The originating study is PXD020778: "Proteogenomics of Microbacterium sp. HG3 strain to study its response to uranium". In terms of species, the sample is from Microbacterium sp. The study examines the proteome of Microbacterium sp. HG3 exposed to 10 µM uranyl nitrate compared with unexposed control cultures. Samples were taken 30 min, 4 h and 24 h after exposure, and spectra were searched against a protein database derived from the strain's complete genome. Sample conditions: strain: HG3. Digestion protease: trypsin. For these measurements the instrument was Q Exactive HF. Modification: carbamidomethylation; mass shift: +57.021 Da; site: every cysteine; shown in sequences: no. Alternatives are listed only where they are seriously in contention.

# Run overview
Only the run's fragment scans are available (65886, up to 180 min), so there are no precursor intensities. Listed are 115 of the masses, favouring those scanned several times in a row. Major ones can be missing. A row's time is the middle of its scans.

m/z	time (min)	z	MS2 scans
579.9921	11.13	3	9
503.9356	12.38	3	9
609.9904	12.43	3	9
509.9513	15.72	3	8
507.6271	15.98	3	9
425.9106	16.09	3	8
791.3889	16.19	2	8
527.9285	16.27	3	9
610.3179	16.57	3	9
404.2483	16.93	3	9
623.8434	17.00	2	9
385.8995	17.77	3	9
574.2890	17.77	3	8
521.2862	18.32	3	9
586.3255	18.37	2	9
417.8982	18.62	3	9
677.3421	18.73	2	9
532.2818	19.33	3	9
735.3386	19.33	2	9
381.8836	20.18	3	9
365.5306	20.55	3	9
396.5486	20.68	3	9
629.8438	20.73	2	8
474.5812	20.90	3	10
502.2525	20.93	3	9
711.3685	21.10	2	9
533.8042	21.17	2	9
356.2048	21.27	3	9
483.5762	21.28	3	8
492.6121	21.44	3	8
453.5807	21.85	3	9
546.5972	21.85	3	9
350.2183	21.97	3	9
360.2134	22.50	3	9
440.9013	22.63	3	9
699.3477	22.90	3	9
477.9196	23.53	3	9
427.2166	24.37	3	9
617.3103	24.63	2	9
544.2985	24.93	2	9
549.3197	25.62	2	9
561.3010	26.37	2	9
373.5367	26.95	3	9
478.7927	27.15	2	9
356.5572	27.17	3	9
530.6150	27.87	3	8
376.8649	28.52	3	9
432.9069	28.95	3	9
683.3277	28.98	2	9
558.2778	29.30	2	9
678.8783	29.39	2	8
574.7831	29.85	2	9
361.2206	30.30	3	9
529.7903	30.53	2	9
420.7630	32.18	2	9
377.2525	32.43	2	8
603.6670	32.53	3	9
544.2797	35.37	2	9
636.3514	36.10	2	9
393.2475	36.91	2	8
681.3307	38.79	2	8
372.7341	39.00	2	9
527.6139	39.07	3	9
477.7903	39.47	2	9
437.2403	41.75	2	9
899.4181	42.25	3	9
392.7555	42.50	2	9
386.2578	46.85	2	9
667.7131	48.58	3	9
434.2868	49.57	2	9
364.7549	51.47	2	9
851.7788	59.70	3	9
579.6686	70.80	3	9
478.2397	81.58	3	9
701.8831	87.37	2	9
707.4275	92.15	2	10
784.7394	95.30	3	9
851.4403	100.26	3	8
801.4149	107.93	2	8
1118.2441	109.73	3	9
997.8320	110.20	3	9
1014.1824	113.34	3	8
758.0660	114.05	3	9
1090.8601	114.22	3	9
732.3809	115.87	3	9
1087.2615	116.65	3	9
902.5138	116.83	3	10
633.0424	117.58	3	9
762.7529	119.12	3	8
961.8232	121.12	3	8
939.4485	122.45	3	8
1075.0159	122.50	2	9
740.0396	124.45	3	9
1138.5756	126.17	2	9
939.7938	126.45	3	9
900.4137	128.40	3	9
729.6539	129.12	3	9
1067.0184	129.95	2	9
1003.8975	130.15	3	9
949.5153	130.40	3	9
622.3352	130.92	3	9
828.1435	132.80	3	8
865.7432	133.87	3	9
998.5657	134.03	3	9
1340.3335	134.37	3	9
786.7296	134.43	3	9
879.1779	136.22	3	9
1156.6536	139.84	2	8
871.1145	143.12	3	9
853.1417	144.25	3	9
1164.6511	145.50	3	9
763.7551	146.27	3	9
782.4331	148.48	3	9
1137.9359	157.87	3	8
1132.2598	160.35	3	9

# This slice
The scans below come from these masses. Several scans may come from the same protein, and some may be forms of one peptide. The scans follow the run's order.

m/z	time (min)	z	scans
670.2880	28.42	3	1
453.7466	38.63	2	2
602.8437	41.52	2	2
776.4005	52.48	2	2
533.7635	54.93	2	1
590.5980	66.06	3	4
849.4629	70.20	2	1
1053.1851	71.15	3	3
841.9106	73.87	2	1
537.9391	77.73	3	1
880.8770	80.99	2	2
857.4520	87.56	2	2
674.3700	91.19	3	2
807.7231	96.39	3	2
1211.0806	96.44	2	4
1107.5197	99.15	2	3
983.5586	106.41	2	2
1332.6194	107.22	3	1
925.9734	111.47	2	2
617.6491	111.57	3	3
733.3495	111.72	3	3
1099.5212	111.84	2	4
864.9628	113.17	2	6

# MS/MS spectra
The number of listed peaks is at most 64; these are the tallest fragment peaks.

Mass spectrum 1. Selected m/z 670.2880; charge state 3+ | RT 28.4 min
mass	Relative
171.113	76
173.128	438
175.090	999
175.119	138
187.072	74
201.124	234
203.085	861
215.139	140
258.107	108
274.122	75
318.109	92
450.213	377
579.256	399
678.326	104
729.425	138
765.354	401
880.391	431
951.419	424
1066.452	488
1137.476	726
First choice: none found
Part of the spectrum fits: AMADADSVEGSMR (2+), giving 175.119 is y1 | 203.085 is b2 | 274.122 is b3 | 450.213 is y4 | 579.256 is y5 | 678.326 is y6 | 765.354 is y7 | 951.419 is y9 | 1066.452 is y10

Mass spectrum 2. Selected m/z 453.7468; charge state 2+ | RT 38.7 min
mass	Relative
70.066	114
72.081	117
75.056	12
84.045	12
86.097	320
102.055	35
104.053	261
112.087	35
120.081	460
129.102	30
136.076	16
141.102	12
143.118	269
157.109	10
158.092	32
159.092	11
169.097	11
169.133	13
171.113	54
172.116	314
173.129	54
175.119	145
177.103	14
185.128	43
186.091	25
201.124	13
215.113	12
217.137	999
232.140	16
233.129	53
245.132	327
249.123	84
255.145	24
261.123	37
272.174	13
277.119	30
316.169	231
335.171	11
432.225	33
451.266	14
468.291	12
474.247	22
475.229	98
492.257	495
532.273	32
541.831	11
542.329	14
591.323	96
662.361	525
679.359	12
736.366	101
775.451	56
First choice: MIAVPYGR [confident, 99%]
Protein: PH domain-containing protein (PWF71_03185, A0AAJ5VCF8, Microbacterium maritypicum)
Fragment ions: 175.119 is y1 | 232.140 is y2 | 492.257 is y4 | 591.323 is y5 | 662.361 is y6 | 775.451 is y7 | 245.132 is b2 | 316.169 is b3 | 157.109 is y1-18 | 158.092 is y1-17 | 215.113 is y2-17 | 474.247 is y4-18 | 475.229 is y4-17 | 217.137 is a2 | 143.118 is internal-AV-28 | 171.113 is internal-AV | 185.128 is internal-IA | 233.129 is internal-PY-28 | 261.123 is internal-PY | 70.066 is Imm-P | 72.081 is Imm-V | 86.097 is Imm-L/I | 104.053 is Imm-M | 112.087 is Imm-R-17 | 136.076 is Imm-Y

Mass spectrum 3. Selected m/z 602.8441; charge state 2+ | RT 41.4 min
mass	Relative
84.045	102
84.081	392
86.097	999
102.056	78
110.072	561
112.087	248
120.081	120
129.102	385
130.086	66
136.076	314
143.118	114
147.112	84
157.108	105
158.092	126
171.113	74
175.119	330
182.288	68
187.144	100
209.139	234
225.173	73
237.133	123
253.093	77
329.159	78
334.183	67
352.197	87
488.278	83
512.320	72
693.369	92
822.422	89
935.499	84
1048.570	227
First choice: RILETVFGGGR [confident, 99%]
Fragment ions: 175.119 is y1 | 693.369 is y7 | 822.422 is y8 | 935.499 is y9 | 1048.570 is y10 | 512.320 is b4 | 157.108 is y1-18 | 158.092 is y1-17 | 329.159 is y4-17 | 84.045 is Imm-E-18 | 86.097 is Imm-L/I | 102.056 is Imm-E | 112.087 is Imm-R-17 | 120.081 is Imm-F

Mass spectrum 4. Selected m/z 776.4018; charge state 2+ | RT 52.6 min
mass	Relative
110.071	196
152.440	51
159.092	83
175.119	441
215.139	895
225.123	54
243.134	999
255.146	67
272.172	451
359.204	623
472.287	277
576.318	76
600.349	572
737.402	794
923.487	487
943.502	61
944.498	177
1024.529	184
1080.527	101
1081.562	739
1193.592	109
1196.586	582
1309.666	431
First choice: LELDGTWHQISPR [confident, 99%]
Protein: PH domain-containing protein (PWF71_03185, A0AAJ5VCF8, Microbacterium maritypicum)
Fragment ions: 175.119 is y1 | 272.172 is y2 | 359.204 is y3 | 472.287 is y4 | 600.349 is y5 | 737.402 is y6 | 923.487 is y7 | 1024.529 is y8 | 1081.562 is y9 | 1196.586 is y10 | 1309.666 is y11 | 243.134 is b2 | 1080.527 is b9 | 1193.592 is b10 | 255.146 is y2-17 | 225.123 is b2-18 | 215.139 is a2 | 110.071 is Imm-H | 159.092 is Imm-W

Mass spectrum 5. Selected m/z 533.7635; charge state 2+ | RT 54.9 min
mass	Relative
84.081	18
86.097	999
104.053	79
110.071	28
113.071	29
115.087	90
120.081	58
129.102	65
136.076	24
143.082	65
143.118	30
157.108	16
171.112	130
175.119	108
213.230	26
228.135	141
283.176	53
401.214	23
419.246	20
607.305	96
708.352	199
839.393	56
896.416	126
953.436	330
First choice: IGGMTGMLMR [confident, 99%]
Protein: SufE family protein (NMQ05_08520, A0ACD4BAV3, Microbacterium maritypicum)
Fragment ions: 175.119 is y1 | 419.246 is y3 | 607.305 is y5 | 708.352 is y6 | 839.393 is y7 | 896.416 is y8 | 953.436 is y9 | 171.112 is b2 | 228.135 is b3 | 157.108 is y1-18 | 143.118 is a2 | 86.097 is Imm-L/I | 104.053 is Imm-M

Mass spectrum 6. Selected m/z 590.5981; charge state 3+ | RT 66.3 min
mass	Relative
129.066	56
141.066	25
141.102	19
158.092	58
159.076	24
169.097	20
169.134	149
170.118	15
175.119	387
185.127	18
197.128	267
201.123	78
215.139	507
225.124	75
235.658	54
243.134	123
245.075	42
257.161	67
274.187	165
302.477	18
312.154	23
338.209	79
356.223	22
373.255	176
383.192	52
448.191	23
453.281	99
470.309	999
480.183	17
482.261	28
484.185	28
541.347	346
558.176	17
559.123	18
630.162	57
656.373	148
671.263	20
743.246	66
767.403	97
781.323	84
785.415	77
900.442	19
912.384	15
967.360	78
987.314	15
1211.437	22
First choice: not identified

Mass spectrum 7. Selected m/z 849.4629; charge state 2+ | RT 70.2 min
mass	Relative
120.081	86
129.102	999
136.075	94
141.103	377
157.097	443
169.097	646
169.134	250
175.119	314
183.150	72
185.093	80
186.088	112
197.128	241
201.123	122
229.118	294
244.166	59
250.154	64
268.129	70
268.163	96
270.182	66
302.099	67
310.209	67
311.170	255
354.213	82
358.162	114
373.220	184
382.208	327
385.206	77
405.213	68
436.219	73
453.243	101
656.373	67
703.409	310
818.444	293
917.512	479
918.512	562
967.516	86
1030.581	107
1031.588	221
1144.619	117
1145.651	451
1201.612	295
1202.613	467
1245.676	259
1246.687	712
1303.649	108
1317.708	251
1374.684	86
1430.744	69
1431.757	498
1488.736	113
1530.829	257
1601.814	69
First choice: APVNATNIVDSAGTVLR [confident, 99%]
Fragment ions: 175.119 is y1 | 703.409 is y7 | 818.444 is y8 | 917.512 is y9 | 1030.581 is y10 | 1144.619 is y11 | 1245.676 is y12 | 1430.744 is y14 | 169.097 is b2 | 268.163 is b3 | 382.208 is b4 | 453.243 is b5 | 250.154 is b3-18 | 436.219 is b5-17 | 141.103 is a2 | 354.213 is a4 | 311.170 is internal-PVN

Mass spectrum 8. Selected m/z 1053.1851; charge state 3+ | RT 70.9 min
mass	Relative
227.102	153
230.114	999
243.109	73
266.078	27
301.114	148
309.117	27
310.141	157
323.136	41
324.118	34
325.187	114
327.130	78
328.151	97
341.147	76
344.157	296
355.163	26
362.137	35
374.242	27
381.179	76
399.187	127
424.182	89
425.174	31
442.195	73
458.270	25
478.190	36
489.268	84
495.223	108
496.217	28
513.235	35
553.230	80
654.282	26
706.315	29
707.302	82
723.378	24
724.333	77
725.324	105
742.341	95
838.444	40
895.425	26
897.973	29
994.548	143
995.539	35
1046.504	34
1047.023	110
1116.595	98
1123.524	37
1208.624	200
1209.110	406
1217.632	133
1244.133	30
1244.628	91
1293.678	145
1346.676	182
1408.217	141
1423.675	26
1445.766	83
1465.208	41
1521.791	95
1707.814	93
First choice: TQNPETAPLNPAEGTDLDALDRGTYTQLR [fairly confident, 90%]
Protein: PH domain-containing protein (PWF71_03185, A0AAJ5VCF8, Microbacterium maritypicum)
Fragment ions: 838.444 is y7 | 994.548 is y8 | 1293.678 is y11 | 1521.791 is y13 | 1046.504 is y19(2+) | 1208.624 is y22(2+) | 1244.133 is y23(2+) | 230.114 is b2 | 344.157 is b3 | 742.341 is b7 | 489.268 is y8-17(2+) | 327.130 is b3-17 | 424.182 is b4-17 | 553.230 is b5-17 | 654.282 is b6-17 | 724.333 is b7-18 | 725.324 is b7-17 | 227.102 is internal-PE | 243.109 is internal-QN | 310.141 is internal-PET-18 | 323.136 is internal-NPE-18 | 325.187 is internal-PLN | 328.151 is internal-PET | 341.147 is internal-NPE | 355.163 is internal-PAEG | 399.187 is internal-PETA | 442.195 is internal-NPET
Probable second peptide in the scan: NGEVDM[+15.9949]VETGSQELIDQVK (2+), giving 301.114 is b3 | 374.242 is y3 | 1116.595 is y10 | 1217.632 is y11 | 1346.676 is y12 | 1707.814 is y15

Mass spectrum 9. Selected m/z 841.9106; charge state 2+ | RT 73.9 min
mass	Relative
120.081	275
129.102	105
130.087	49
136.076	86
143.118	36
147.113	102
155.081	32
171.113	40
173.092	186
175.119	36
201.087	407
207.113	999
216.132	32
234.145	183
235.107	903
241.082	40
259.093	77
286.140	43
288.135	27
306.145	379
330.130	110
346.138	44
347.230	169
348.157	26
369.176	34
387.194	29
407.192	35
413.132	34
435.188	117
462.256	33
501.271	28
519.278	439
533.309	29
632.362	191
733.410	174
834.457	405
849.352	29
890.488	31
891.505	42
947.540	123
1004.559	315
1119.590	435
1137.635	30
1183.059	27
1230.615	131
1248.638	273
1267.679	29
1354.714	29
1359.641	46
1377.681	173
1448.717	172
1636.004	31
First choice: SFAEEN[+0.9840]GLTTIGDLSK [confident, 99%]
Fragment ions: 147.113 is y1 | 234.145 is y2 | 347.230 is y3 | 462.256 is y4 | 519.278 is y5 | 632.362 is y6 | 733.410 is y7 | 834.457 is y8 | 947.540 is y9 | 1004.559 is y10 | 1119.590 is y11 | 1248.638 is y12 | 1377.681 is y13 | 1448.717 is y14 | 235.107 is b2 | 306.145 is b3 | 435.188 is b4 | 129.102 is y1-18 | 130.087 is y1-17 | 216.132 is y2-18 | 501.271 is y5-18 | 1230.615 is y12-18 | 288.135 is b3-18 | 207.113 is a2 | 407.192 is a4 | 143.118 is internal-GL-28 | 171.113 is internal-GL | 173.092 is internal-AE-28 | 201.087 is internal-AE | 241.082 is internal-EE-18 | 259.093 is internal-EE | 286.140 is internal-N[+0.9840]GL | 330.130 is internal-AEE | 348.157 is internal-FAE | 120.081 is Imm-F

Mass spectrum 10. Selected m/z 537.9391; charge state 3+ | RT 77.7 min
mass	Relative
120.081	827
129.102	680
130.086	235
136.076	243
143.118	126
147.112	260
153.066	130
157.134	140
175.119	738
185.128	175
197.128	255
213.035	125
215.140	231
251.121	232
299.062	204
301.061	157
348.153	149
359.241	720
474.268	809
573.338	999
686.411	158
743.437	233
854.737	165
First choice: MFEATTTSGLVDALR [leaning, 75%] / M[+15.9949]FEATTTAGLVDALR [doubtful, 10%]
More than one sequence is compatible with the scan.
Fragment ions, assuming the first: 175.119 is y1 | 359.241 is y3 | 474.268 is y4 | 573.338 is y5 | 686.411 is y6 | 743.437 is y7 | 251.121 is a2 | 157.134 is internal-AL-28 | 185.128 is internal-AL | 348.153 is internal-FEA | 120.081 is Imm-F

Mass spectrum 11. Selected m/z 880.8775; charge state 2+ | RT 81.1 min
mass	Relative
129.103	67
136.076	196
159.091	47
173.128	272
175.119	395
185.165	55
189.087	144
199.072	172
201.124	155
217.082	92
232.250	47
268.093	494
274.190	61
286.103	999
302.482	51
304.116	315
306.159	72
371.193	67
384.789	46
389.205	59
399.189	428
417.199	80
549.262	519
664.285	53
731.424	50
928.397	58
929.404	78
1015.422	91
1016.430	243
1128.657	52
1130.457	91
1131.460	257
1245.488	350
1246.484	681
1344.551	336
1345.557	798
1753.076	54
First choice: DTSIVDDSTYDGWMR [confident, 99%]
Fragment ions: 175.119 is y1 | 306.159 is y2 | 549.262 is y4 | 664.285 is y5 | 928.397 is y7 | 1015.422 is y8 | 1130.457 is y9 | 1245.488 is y10 | 1344.551 is y11 | 217.082 is b2 | 304.116 is b3 | 417.199 is b4 | 199.072 is b2-18 | 286.103 is b3-18 | 399.189 is b4-18 | 189.087 is a2 | 389.205 is a4 | 173.128 is internal-SI-28 | 201.124 is internal-SI | 136.076 is Imm-Y | 159.091 is Imm-W

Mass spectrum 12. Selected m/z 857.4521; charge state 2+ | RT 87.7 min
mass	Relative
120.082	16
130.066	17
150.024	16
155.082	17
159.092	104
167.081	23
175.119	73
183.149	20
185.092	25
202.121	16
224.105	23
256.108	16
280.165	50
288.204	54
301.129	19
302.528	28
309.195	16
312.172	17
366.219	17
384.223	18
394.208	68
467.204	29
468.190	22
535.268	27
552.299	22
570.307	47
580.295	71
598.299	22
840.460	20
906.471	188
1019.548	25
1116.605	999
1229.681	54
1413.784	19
First choice: WGGPSLPLPTGAYELR [fairly confident, 90%]
Fragment ions: 175.119 is y1 | 288.204 is y2 | 906.471 is y8 | 1019.548 is y9 | 1116.605 is y10 | 1229.681 is y11 | 1413.784 is y13 | 301.129 is b3 | 598.299 is b6 | 467.204 is b5-18 | 580.295 is b6-18 | 570.307 is a6 | 155.082 is internal-GP | 167.081 is internal-PS-18 | 185.092 is internal-PS | 159.092 is Imm-W

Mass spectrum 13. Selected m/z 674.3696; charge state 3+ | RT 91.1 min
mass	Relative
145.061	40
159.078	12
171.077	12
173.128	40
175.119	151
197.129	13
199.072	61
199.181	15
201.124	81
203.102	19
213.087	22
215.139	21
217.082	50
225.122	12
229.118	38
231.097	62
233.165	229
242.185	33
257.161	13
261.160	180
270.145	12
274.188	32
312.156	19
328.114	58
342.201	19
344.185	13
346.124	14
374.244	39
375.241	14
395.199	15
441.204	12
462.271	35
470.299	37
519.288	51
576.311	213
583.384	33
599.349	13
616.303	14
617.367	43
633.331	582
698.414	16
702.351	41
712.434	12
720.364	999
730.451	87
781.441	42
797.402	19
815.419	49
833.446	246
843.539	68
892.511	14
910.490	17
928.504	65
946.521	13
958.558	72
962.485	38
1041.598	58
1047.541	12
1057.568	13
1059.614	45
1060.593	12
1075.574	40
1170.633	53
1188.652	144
First choice: LFLKDLIDTEISGGGSTVR [confident, 99%]
Fragment ions: 175.119 is y1 | 274.188 is y2 | 375.241 is y3 | 462.271 is y4 | 519.288 is y5 | 576.311 is y6 | 633.331 is y7 | 720.364 is y8 | 833.446 is y9 | 962.485 is y10 | 261.160 is b2 | 374.244 is b3 | 617.367 is b5 | 730.451 is b6 | 843.539 is b7 | 958.558 is b8 | 1059.614 is b9 | 1188.652 is b10 | 257.161 is y2-17 | 616.303 is y7-17 | 702.351 is y8-18 | 599.349 is b5-18 | 712.434 is b6-18 | 1041.598 is b9-18 | 1170.633 is b10-18 | 815.419 is b16-17(2+) | 233.165 is a2 | 145.061 is internal-SG | 173.128 is internal-IS-28 | 199.072 is internal-DT-18 | 201.124 is internal-IS | 203.102 is internal-TE-28 | 213.087 is internal-TE-18 | 217.082 is internal-DT | 229.118 is internal-DL | 231.097 is internal-TE | 242.185 is internal-LK | 328.114 is internal-DTE-18 | 342.201 is internal-DLI | 344.185 is internal-TEI | 346.124 is internal-DTE | 470.299 is internal-LKDL

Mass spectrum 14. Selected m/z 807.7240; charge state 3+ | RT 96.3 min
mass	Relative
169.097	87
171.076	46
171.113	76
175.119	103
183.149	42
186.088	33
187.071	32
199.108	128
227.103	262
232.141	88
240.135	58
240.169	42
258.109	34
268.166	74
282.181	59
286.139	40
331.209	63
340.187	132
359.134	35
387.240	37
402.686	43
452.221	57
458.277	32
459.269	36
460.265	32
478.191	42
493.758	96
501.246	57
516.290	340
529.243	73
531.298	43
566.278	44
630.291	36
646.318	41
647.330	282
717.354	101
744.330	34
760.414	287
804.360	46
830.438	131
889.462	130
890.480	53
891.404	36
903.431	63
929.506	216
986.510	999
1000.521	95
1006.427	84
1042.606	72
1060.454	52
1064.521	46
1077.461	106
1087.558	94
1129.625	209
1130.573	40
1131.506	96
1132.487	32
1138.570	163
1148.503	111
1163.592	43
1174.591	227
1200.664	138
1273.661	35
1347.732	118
First choice: VADGWTNFDAAVSTPELMGQVGR [confident, 99%]
Protein: 50S ribosomal protein L1 (rplA, A0ACD4B4H9, Microbacterium maritypicum)
Fragment ions: 175.119 is y1 | 232.141 is y2 | 331.209 is y3 | 459.269 is y4 | 516.290 is y5 | 647.330 is y6 | 760.414 is y7 | 889.462 is y8 | 986.510 is y9 | 493.758 is y9(2+) | 1087.558 is y10 | 1174.591 is y11 | 1273.661 is y12 | 171.113 is b2 | 286.139 is b3 | 529.243 is b5 | 630.291 is b6 | 744.330 is b7 | 891.404 is b8 | 1006.427 is b9 | 1077.461 is b10 | 1148.503 is b11 | 501.246 is a5 | 186.088 is internal-GQ | 187.071 is internal-AD | 199.108 is internal-TP | 227.103 is internal-PE | 258.109 is internal-DAA | 340.187 is internal-PEL | 359.134 is internal-DGW | 478.191 is internal-TNFD

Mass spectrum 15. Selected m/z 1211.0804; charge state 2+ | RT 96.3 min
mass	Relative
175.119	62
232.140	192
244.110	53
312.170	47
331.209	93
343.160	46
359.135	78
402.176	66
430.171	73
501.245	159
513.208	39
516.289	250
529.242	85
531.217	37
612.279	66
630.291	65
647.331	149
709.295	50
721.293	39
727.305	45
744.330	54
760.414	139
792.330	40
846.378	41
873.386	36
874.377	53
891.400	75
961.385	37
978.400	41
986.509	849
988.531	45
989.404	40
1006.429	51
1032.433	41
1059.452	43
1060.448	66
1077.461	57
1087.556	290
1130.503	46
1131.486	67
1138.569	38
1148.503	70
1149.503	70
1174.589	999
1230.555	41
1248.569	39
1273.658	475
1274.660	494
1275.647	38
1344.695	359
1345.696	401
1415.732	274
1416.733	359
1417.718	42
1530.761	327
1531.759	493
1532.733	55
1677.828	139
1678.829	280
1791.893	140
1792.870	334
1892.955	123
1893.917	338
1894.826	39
Same neutral mass as scan 14, at another charge and at about the same time. The peaks in common include scan 14's y3, y5, y6, y7, y9, y10, y11 and y12.
First choice: VADGWTNFDAAVSTPELMGQVGR [confident, 99%]
Protein: 50S ribosomal protein L1 (rplA, A0ACD4B4H9, Microbacterium maritypicum)
Fragment ions: 175.119 is y1 | 232.140 is y2 | 331.209 is y3 | 516.289 is y5 | 647.331 is y6 | 760.414 is y7 | 986.509 is y9 | 1087.556 is y10 | 1174.589 is y11 | 1273.658 is y12 | 1344.695 is y13 | 1415.732 is y14 | 1530.761 is y15 | 1677.828 is y16 | 343.160 is b4 | 529.242 is b5 | 630.291 is b6 | 744.330 is b7 | 891.400 is b8 | 1006.429 is b9 | 1077.461 is b10 | 1148.503 is b11 | 612.279 is b6-18 | 727.305 is b7-17 | 873.386 is b8-18 | 874.377 is b8-17 | 989.404 is b9-17 | 1059.452 is b10-18 | 501.245 is a5 | 244.110 is internal-GW | 359.135 is internal-DGW | 402.176 is internal-WTN | 430.171 is internal-ADGW | 1149.503 is b11+i | 1274.660 is y12+i | 1345.696 is y13+i | 1416.733 is y14+i | 1531.759 is y15+i | 1678.829 is y16+i

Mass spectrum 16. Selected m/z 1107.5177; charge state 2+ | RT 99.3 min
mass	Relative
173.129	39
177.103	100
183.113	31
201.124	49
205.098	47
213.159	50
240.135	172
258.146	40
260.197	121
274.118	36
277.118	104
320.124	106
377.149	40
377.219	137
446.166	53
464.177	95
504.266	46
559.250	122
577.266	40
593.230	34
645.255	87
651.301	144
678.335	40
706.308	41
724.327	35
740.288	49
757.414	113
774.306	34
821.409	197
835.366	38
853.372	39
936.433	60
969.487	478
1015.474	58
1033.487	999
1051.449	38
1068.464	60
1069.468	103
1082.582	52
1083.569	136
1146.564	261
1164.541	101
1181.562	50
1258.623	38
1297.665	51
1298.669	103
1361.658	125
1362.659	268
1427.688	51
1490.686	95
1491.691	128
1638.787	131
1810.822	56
First choice: LSGFGDFESQLPDGLM[+15.9949]DELK [confident, 99%]
Fragment ions: 260.197 is y2 | 504.266 is y4 | 651.301 is y5 | 821.409 is y7 | 936.433 is y8 | 1033.487 is y9 | 1146.564 is y10 | 1361.658 is y12 | 1490.686 is y13 | 201.124 is b2 | 258.146 is b3 | 577.266 is b6 | 724.327 is b7 | 853.372 is b8 | 1068.464 is b10 | 1181.562 is b11 | 969.487 is y9-64 | 1015.474 is y9-18 | 1297.665 is y12-64 | 183.113 is b2-18 | 240.135 is b3-18 | 559.250 is b6-18 | 706.308 is b7-18 | 835.366 is b8-18 | 1051.449 is b10-17 | 173.129 is a2 | 177.103 is internal-GF-28 | 205.098 is internal-GF | 277.118 is internal-FE | 320.124 is internal-FGD | 645.255 is internal-PDGLM[+15.9949]D | 1491.691 is y13+i

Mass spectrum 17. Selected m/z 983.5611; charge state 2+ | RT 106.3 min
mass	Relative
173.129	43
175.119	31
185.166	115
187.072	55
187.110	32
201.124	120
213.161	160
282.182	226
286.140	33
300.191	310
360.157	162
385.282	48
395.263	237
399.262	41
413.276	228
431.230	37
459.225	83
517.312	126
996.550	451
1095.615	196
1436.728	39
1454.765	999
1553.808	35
First choice: LVSLVPFDVPPGLDTGAIR [fairly confident, 90%]
Protein: Universal stress protein (NMQ05_14305, A0ACD4B3Q7, Microbacterium maritypicum)
Fragment ions: 175.119 is y1 | 517.312 is y5 | 996.550 is y10 | 1095.615 is y11 | 1454.765 is y14 | 213.161 is b2 | 300.191 is b3 | 413.276 is b4 | 282.182 is b3-18 | 395.263 is b4-18 | 185.166 is a2 | 385.282 is a4 | 173.129 is internal-SL-28 | 201.124 is internal-SL | 286.140 is internal-GLD | 360.157 is internal-PFD | 399.262 is internal-VSLV | 459.225 is internal-VPFD

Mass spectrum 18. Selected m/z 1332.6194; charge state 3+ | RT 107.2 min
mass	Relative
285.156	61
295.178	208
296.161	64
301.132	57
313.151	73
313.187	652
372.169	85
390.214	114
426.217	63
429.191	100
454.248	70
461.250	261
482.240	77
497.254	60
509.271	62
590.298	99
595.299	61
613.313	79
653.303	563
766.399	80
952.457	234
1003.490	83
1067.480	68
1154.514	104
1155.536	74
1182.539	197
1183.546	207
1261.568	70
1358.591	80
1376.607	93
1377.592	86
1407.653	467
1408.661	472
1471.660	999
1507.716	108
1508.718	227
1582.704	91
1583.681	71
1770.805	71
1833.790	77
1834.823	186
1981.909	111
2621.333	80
First choice: QIAWNGLGYEEDPAGSLTLFSFQPGYSDSM[+15.9949]KEAGWK [fairly confident, 90%]
Fragment ions: 390.214 is y3 | 461.250 is y4 | 590.298 is y5 | 952.457 is y8 | 1067.480 is y9 | 1154.514 is y10 | 1471.660 is y13 | 1833.790 is y16 | 313.187 is b3 | 613.313 is b5 | 1003.490 is b9 | 1261.568 is b11 | 1376.607 is b12 | 1407.653 is y13-64 | 1582.704 is y14-17 | 295.178 is b3-18 | 296.161 is b3-17 | 482.240 is b4-17 | 595.299 is b5-18 | 653.303 is b6-17 | 766.399 is b7-17 | 1358.591 is b12-18 | 1583.681 is b15-18 | 285.156 is internal-NGL | 313.151 is internal-PAGS | 372.169 is internal-AWN | 429.191 is internal-AWNG | 1408.661 is y13-64+i

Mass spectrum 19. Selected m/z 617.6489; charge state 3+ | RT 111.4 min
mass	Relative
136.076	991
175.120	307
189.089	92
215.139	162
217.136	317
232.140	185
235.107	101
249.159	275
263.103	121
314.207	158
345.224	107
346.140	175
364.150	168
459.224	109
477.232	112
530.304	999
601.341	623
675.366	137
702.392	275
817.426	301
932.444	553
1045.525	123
First choice: FDTLVVMIDDTAGQLGR [confident, 99%]
Fragment ions: 175.120 is y1 | 232.140 is y2 | 345.224 is y3 | 530.304 is y5 | 601.341 is y6 | 702.392 is y7 | 932.444 is y9 | 1045.525 is y10 | 263.103 is b2 | 364.150 is b3 | 477.232 is b4 | 675.366 is b6 | 346.140 is b3-18 | 459.224 is b4-18 | 235.107 is a2 | 215.139 is internal-TL | 314.207 is internal-TLV

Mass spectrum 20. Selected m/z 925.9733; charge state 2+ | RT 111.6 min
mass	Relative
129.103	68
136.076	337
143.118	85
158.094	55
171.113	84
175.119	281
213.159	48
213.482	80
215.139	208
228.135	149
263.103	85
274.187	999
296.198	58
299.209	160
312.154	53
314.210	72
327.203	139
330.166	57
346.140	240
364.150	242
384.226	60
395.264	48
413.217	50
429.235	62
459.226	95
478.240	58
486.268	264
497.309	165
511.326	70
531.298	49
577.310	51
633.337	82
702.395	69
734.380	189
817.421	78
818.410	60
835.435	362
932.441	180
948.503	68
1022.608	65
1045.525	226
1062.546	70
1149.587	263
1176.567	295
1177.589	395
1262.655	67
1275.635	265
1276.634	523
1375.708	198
The same neutral mass as scan 19, at another charge and at about the same time. The peaks in common include scan 19's b2, b3, y1, y7, y9 and y10.
First choice: FDTLVVMIDDTAGQLGR [confident, 99%]
Fragment ions: 175.119 is y1 | 702.395 is y7 | 817.421 is y8 | 932.441 is y9 | 1045.525 is y10 | 1176.567 is y11 | 1275.635 is y12 | 263.103 is b2 | 364.150 is b3 | 158.094 is y1-17 | 346.140 is b3-18 | 459.226 is b4-18 | 296.198 is internal-TLV-18 | 312.154 is internal-DTL-18 | 314.210 is internal-TLV | 330.166 is internal-DTL | 429.235 is internal-DTLV
Probable second peptide in the scan: AVGVGIIGAGNISDQYLSNLTTFPDVR (3+), giving 171.113 is b2 | 228.135 is b3 | 274.187 is y2 | 327.203 is b4 | 384.226 is b5 | 486.268 is y4 | 497.309 is b6 | 633.337 is y5 | 734.380 is y6 | 835.435 is y7 | 1149.587 is y10

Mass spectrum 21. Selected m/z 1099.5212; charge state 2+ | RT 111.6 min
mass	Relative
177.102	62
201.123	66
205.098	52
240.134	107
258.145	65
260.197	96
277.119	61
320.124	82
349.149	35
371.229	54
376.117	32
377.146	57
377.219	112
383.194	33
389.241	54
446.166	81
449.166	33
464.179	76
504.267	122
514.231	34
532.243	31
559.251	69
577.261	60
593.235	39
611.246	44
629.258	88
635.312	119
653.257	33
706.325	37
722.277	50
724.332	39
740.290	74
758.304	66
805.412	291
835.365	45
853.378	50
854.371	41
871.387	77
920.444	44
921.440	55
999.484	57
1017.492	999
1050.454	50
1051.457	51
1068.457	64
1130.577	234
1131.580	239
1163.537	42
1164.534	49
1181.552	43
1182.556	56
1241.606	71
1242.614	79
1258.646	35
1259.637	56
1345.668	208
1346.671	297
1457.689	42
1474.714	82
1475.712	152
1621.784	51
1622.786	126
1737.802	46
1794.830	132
Compared with scan 16, the neutral mass is about 15.99 Da lighter. Shared peaks include scan 16's b3, b6, b7, b8, b10, b11, y2 and y4. Moved by the same mass: scan 16's y5 to 635.312, y7 to 805.412, y8 to 920.444, y9 to 1017.492, y10 to 1130.577.
First choice: LSGFGDFESQLPDGLMDELK [confident, 99%]
Fragment ions: 260.197 is y2 | 389.241 is y3 | 504.267 is y4 | 635.312 is y5 | 805.412 is y7 | 920.444 is y8 | 1017.492 is y9 | 1130.577 is y10 | 1258.646 is y11 | 1345.668 is y12 | 1474.714 is y13 | 1621.784 is y14 | 201.123 is b2 | 258.145 is b3 | 577.261 is b6 | 724.332 is b7 | 853.378 is b8 | 1068.457 is b10 | 1181.552 is b11 | 371.229 is y3-18 | 999.484 is y9-18 | 1241.606 is y11-17 | 1457.689 is y13-17 | 240.134 is b3-18 | 559.251 is b6-18 | 706.325 is b7-18 | 835.365 is b8-18 | 1050.454 is b10-18 | 1163.537 is b11-18 | 1164.534 is b11-17 | 177.102 is internal-GF-28 | 205.098 is internal-GF | 277.119 is internal-FE | 320.124 is internal-FGD | 349.149 is internal-SGFG | 376.117 is internal-MDE | 377.146 is internal-GFGD | 383.194 is internal-LPDG | 449.166 is internal-GDFE | 514.231 is internal-PDGLM | 629.258 is internal-PDGLMD | 1051.457 is b10-18+i | 1131.580 is y10+i | 1182.556 is b11+i | 1242.614 is y11-17+i | 1346.671 is y12+i

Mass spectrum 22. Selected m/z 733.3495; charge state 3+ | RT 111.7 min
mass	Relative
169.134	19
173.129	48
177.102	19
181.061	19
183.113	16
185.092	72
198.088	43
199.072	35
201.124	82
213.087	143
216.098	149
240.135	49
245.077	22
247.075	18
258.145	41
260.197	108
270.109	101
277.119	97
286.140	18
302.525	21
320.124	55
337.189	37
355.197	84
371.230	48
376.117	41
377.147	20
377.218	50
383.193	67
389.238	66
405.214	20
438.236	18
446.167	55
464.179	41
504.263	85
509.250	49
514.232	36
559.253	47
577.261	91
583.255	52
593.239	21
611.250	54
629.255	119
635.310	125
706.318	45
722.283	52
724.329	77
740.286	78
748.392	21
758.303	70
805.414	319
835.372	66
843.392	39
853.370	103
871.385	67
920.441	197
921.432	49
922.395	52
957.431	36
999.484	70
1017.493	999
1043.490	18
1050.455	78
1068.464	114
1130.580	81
The same neutral mass as scan 21, in a different charge state and at about the same time. The peaks in common include that scan's y2, y3, y4, y5, y7, y8, y9 and y10.
First choice: LSGFGDFESQLPDGLMDELK [confident, 99%]
Fragment ions: 260.197 is y2 | 389.238 is y3 | 504.263 is y4 | 635.310 is y5 | 748.392 is y6 | 805.414 is y7 | 920.441 is y8 | 1017.493 is y9 | 509.250 is y9(2+) | 1130.580 is y10 | 201.124 is b2 | 258.145 is b3 | 405.214 is b4 | 577.261 is b6 | 724.329 is b7 | 853.370 is b8 | 1068.464 is b10 | 371.230 is y3-18 | 999.484 is y9-18 | 183.113 is b2-18 | 240.135 is b3-18 | 559.253 is b6-18 | 706.318 is b7-18 | 922.395 is b9-18 | 1050.455 is b10-18 | 173.129 is a2 | 377.218 is a4 | 185.092 is internal-PD-28 | 198.088 is internal-SQ-18 | 213.087 is internal-PD | 216.098 is internal-SQ | 245.077 is internal-DE | 247.075 is internal-MD | 270.109 is internal-PDG | 277.119 is internal-FE | 286.140 is internal-DGL | 320.124 is internal-FGD | 376.117 is internal-MDE | 377.147 is internal-GFGD | 383.193 is internal-LPDG | 514.232 is internal-PDGLM

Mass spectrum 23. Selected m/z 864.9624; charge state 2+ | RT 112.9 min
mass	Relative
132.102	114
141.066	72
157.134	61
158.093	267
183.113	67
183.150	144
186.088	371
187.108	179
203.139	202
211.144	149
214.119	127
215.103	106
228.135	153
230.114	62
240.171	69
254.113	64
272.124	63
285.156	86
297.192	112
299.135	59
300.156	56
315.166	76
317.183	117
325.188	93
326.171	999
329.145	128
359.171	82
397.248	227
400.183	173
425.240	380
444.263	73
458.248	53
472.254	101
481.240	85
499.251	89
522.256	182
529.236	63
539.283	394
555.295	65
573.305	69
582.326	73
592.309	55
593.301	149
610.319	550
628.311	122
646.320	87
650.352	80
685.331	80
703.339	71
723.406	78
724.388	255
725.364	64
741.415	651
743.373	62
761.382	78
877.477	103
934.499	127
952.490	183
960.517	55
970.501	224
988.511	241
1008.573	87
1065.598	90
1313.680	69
First choice: GAVSTTFGPGIPLDVNAI [confident, 99%]
Protein: a variant or close relative of 50S ribosomal protein L1 (rplA, A0ACD4B4H9, Microbacterium maritypicum)
Fragment ions: 132.102 is y1 | 203.139 is y2 | 317.183 is y3 | 741.415 is y7 | 1008.573 is y10 | 1065.598 is y11 | 228.135 is b3 | 315.166 is b4 | 988.511 is b11 | 1313.680 is b14 | 300.156 is y3-17 | 723.406 is y7-18 | 724.388 is y7-17 | 499.251 is b6-18 | 646.320 is b7-18 | 703.339 is b8-18 | 970.501 is b11-18 | 960.517 is a11 | 285.156 is internal-VNA | 325.188 is internal-GPGI | 326.171 is internal-PLD | 329.145 is internal-DVN | 359.171 is internal-FGPG | 400.183 is internal-DVNA | 425.240 is internal-PLDV | 539.283 is internal-PLDVN | 610.319 is internal-PLDVNA

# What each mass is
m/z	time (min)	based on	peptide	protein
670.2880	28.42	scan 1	unknown	-
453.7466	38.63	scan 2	MIAVPYGR	PH domain-containing protein (A0AAJ5VCF8)
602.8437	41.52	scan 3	RILETVFGGGR	-
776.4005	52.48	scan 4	LELDGTWHQISPR	PH domain-containing protein (A0AAJ5VCF8)
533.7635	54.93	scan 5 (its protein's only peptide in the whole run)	IGGMTGMLMR	SufE family protein (A0ACD4BAV3) (rests on one peptide)
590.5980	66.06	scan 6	unknown	-
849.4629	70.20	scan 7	APVNATNIVDSAGTVLR	-
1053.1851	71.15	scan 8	TQNPETAPLNPAEGTDLDALDRGTYTQLR	PH domain-containing protein (A0AAJ5VCF8)
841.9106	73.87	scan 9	SFAEEN[+0.9840]GLTTIGDLSK	-
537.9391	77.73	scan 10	MFEATTTSGLVDALR (uncertain)	-
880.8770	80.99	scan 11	DTSIVDDSTYDGWMR	-
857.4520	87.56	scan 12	WGGPSLPLPTGAYELR	-
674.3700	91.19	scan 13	LFLKDLIDTEISGGGSTVR	-
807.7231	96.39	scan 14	VADGWTNFDAAVSTPELMGQVGR	rplA
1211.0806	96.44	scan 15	VADGWTNFDAAVSTPELMGQVGR	rplA
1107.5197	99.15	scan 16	LSGFGDFESQLPDGLM[+15.9949]DELK	-
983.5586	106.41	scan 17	LVSLVPFDVPPGLDTGAIR	Universal stress protein (A0ACD4B3Q7)
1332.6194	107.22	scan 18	QIAWNGLGYEEDPAGSLTLFSFQPGYSDSM[+15.9949]KEAGWK	-
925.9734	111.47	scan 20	FDTLVVMIDDTAGQLGR	-
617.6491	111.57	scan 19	FDTLVVMIDDTAGQLGR	-
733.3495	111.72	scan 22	LSGFGDFESQLPDGLMDELK	-
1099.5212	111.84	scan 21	LSGFGDFESQLPDGLMDELK	-
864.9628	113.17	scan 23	GAVSTTFGPGIPLDVNAI	a variant or close relative of rplA

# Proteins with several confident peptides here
- Scans 2, 4 and 8: 3 peptides of PH domain-containing protein (PWF71_03185, A0AAJ5VCF8, Microbacterium maritypicum). These scans cover residues 2-30, 38-50 and 127-134 of its 193 residues.
- Scans 14, 15 and 23: 2 peptides of 50S ribosomal protein L1 (rplA, A0ACD4B4H9, Microbacterium maritypicum) or of its close relatives.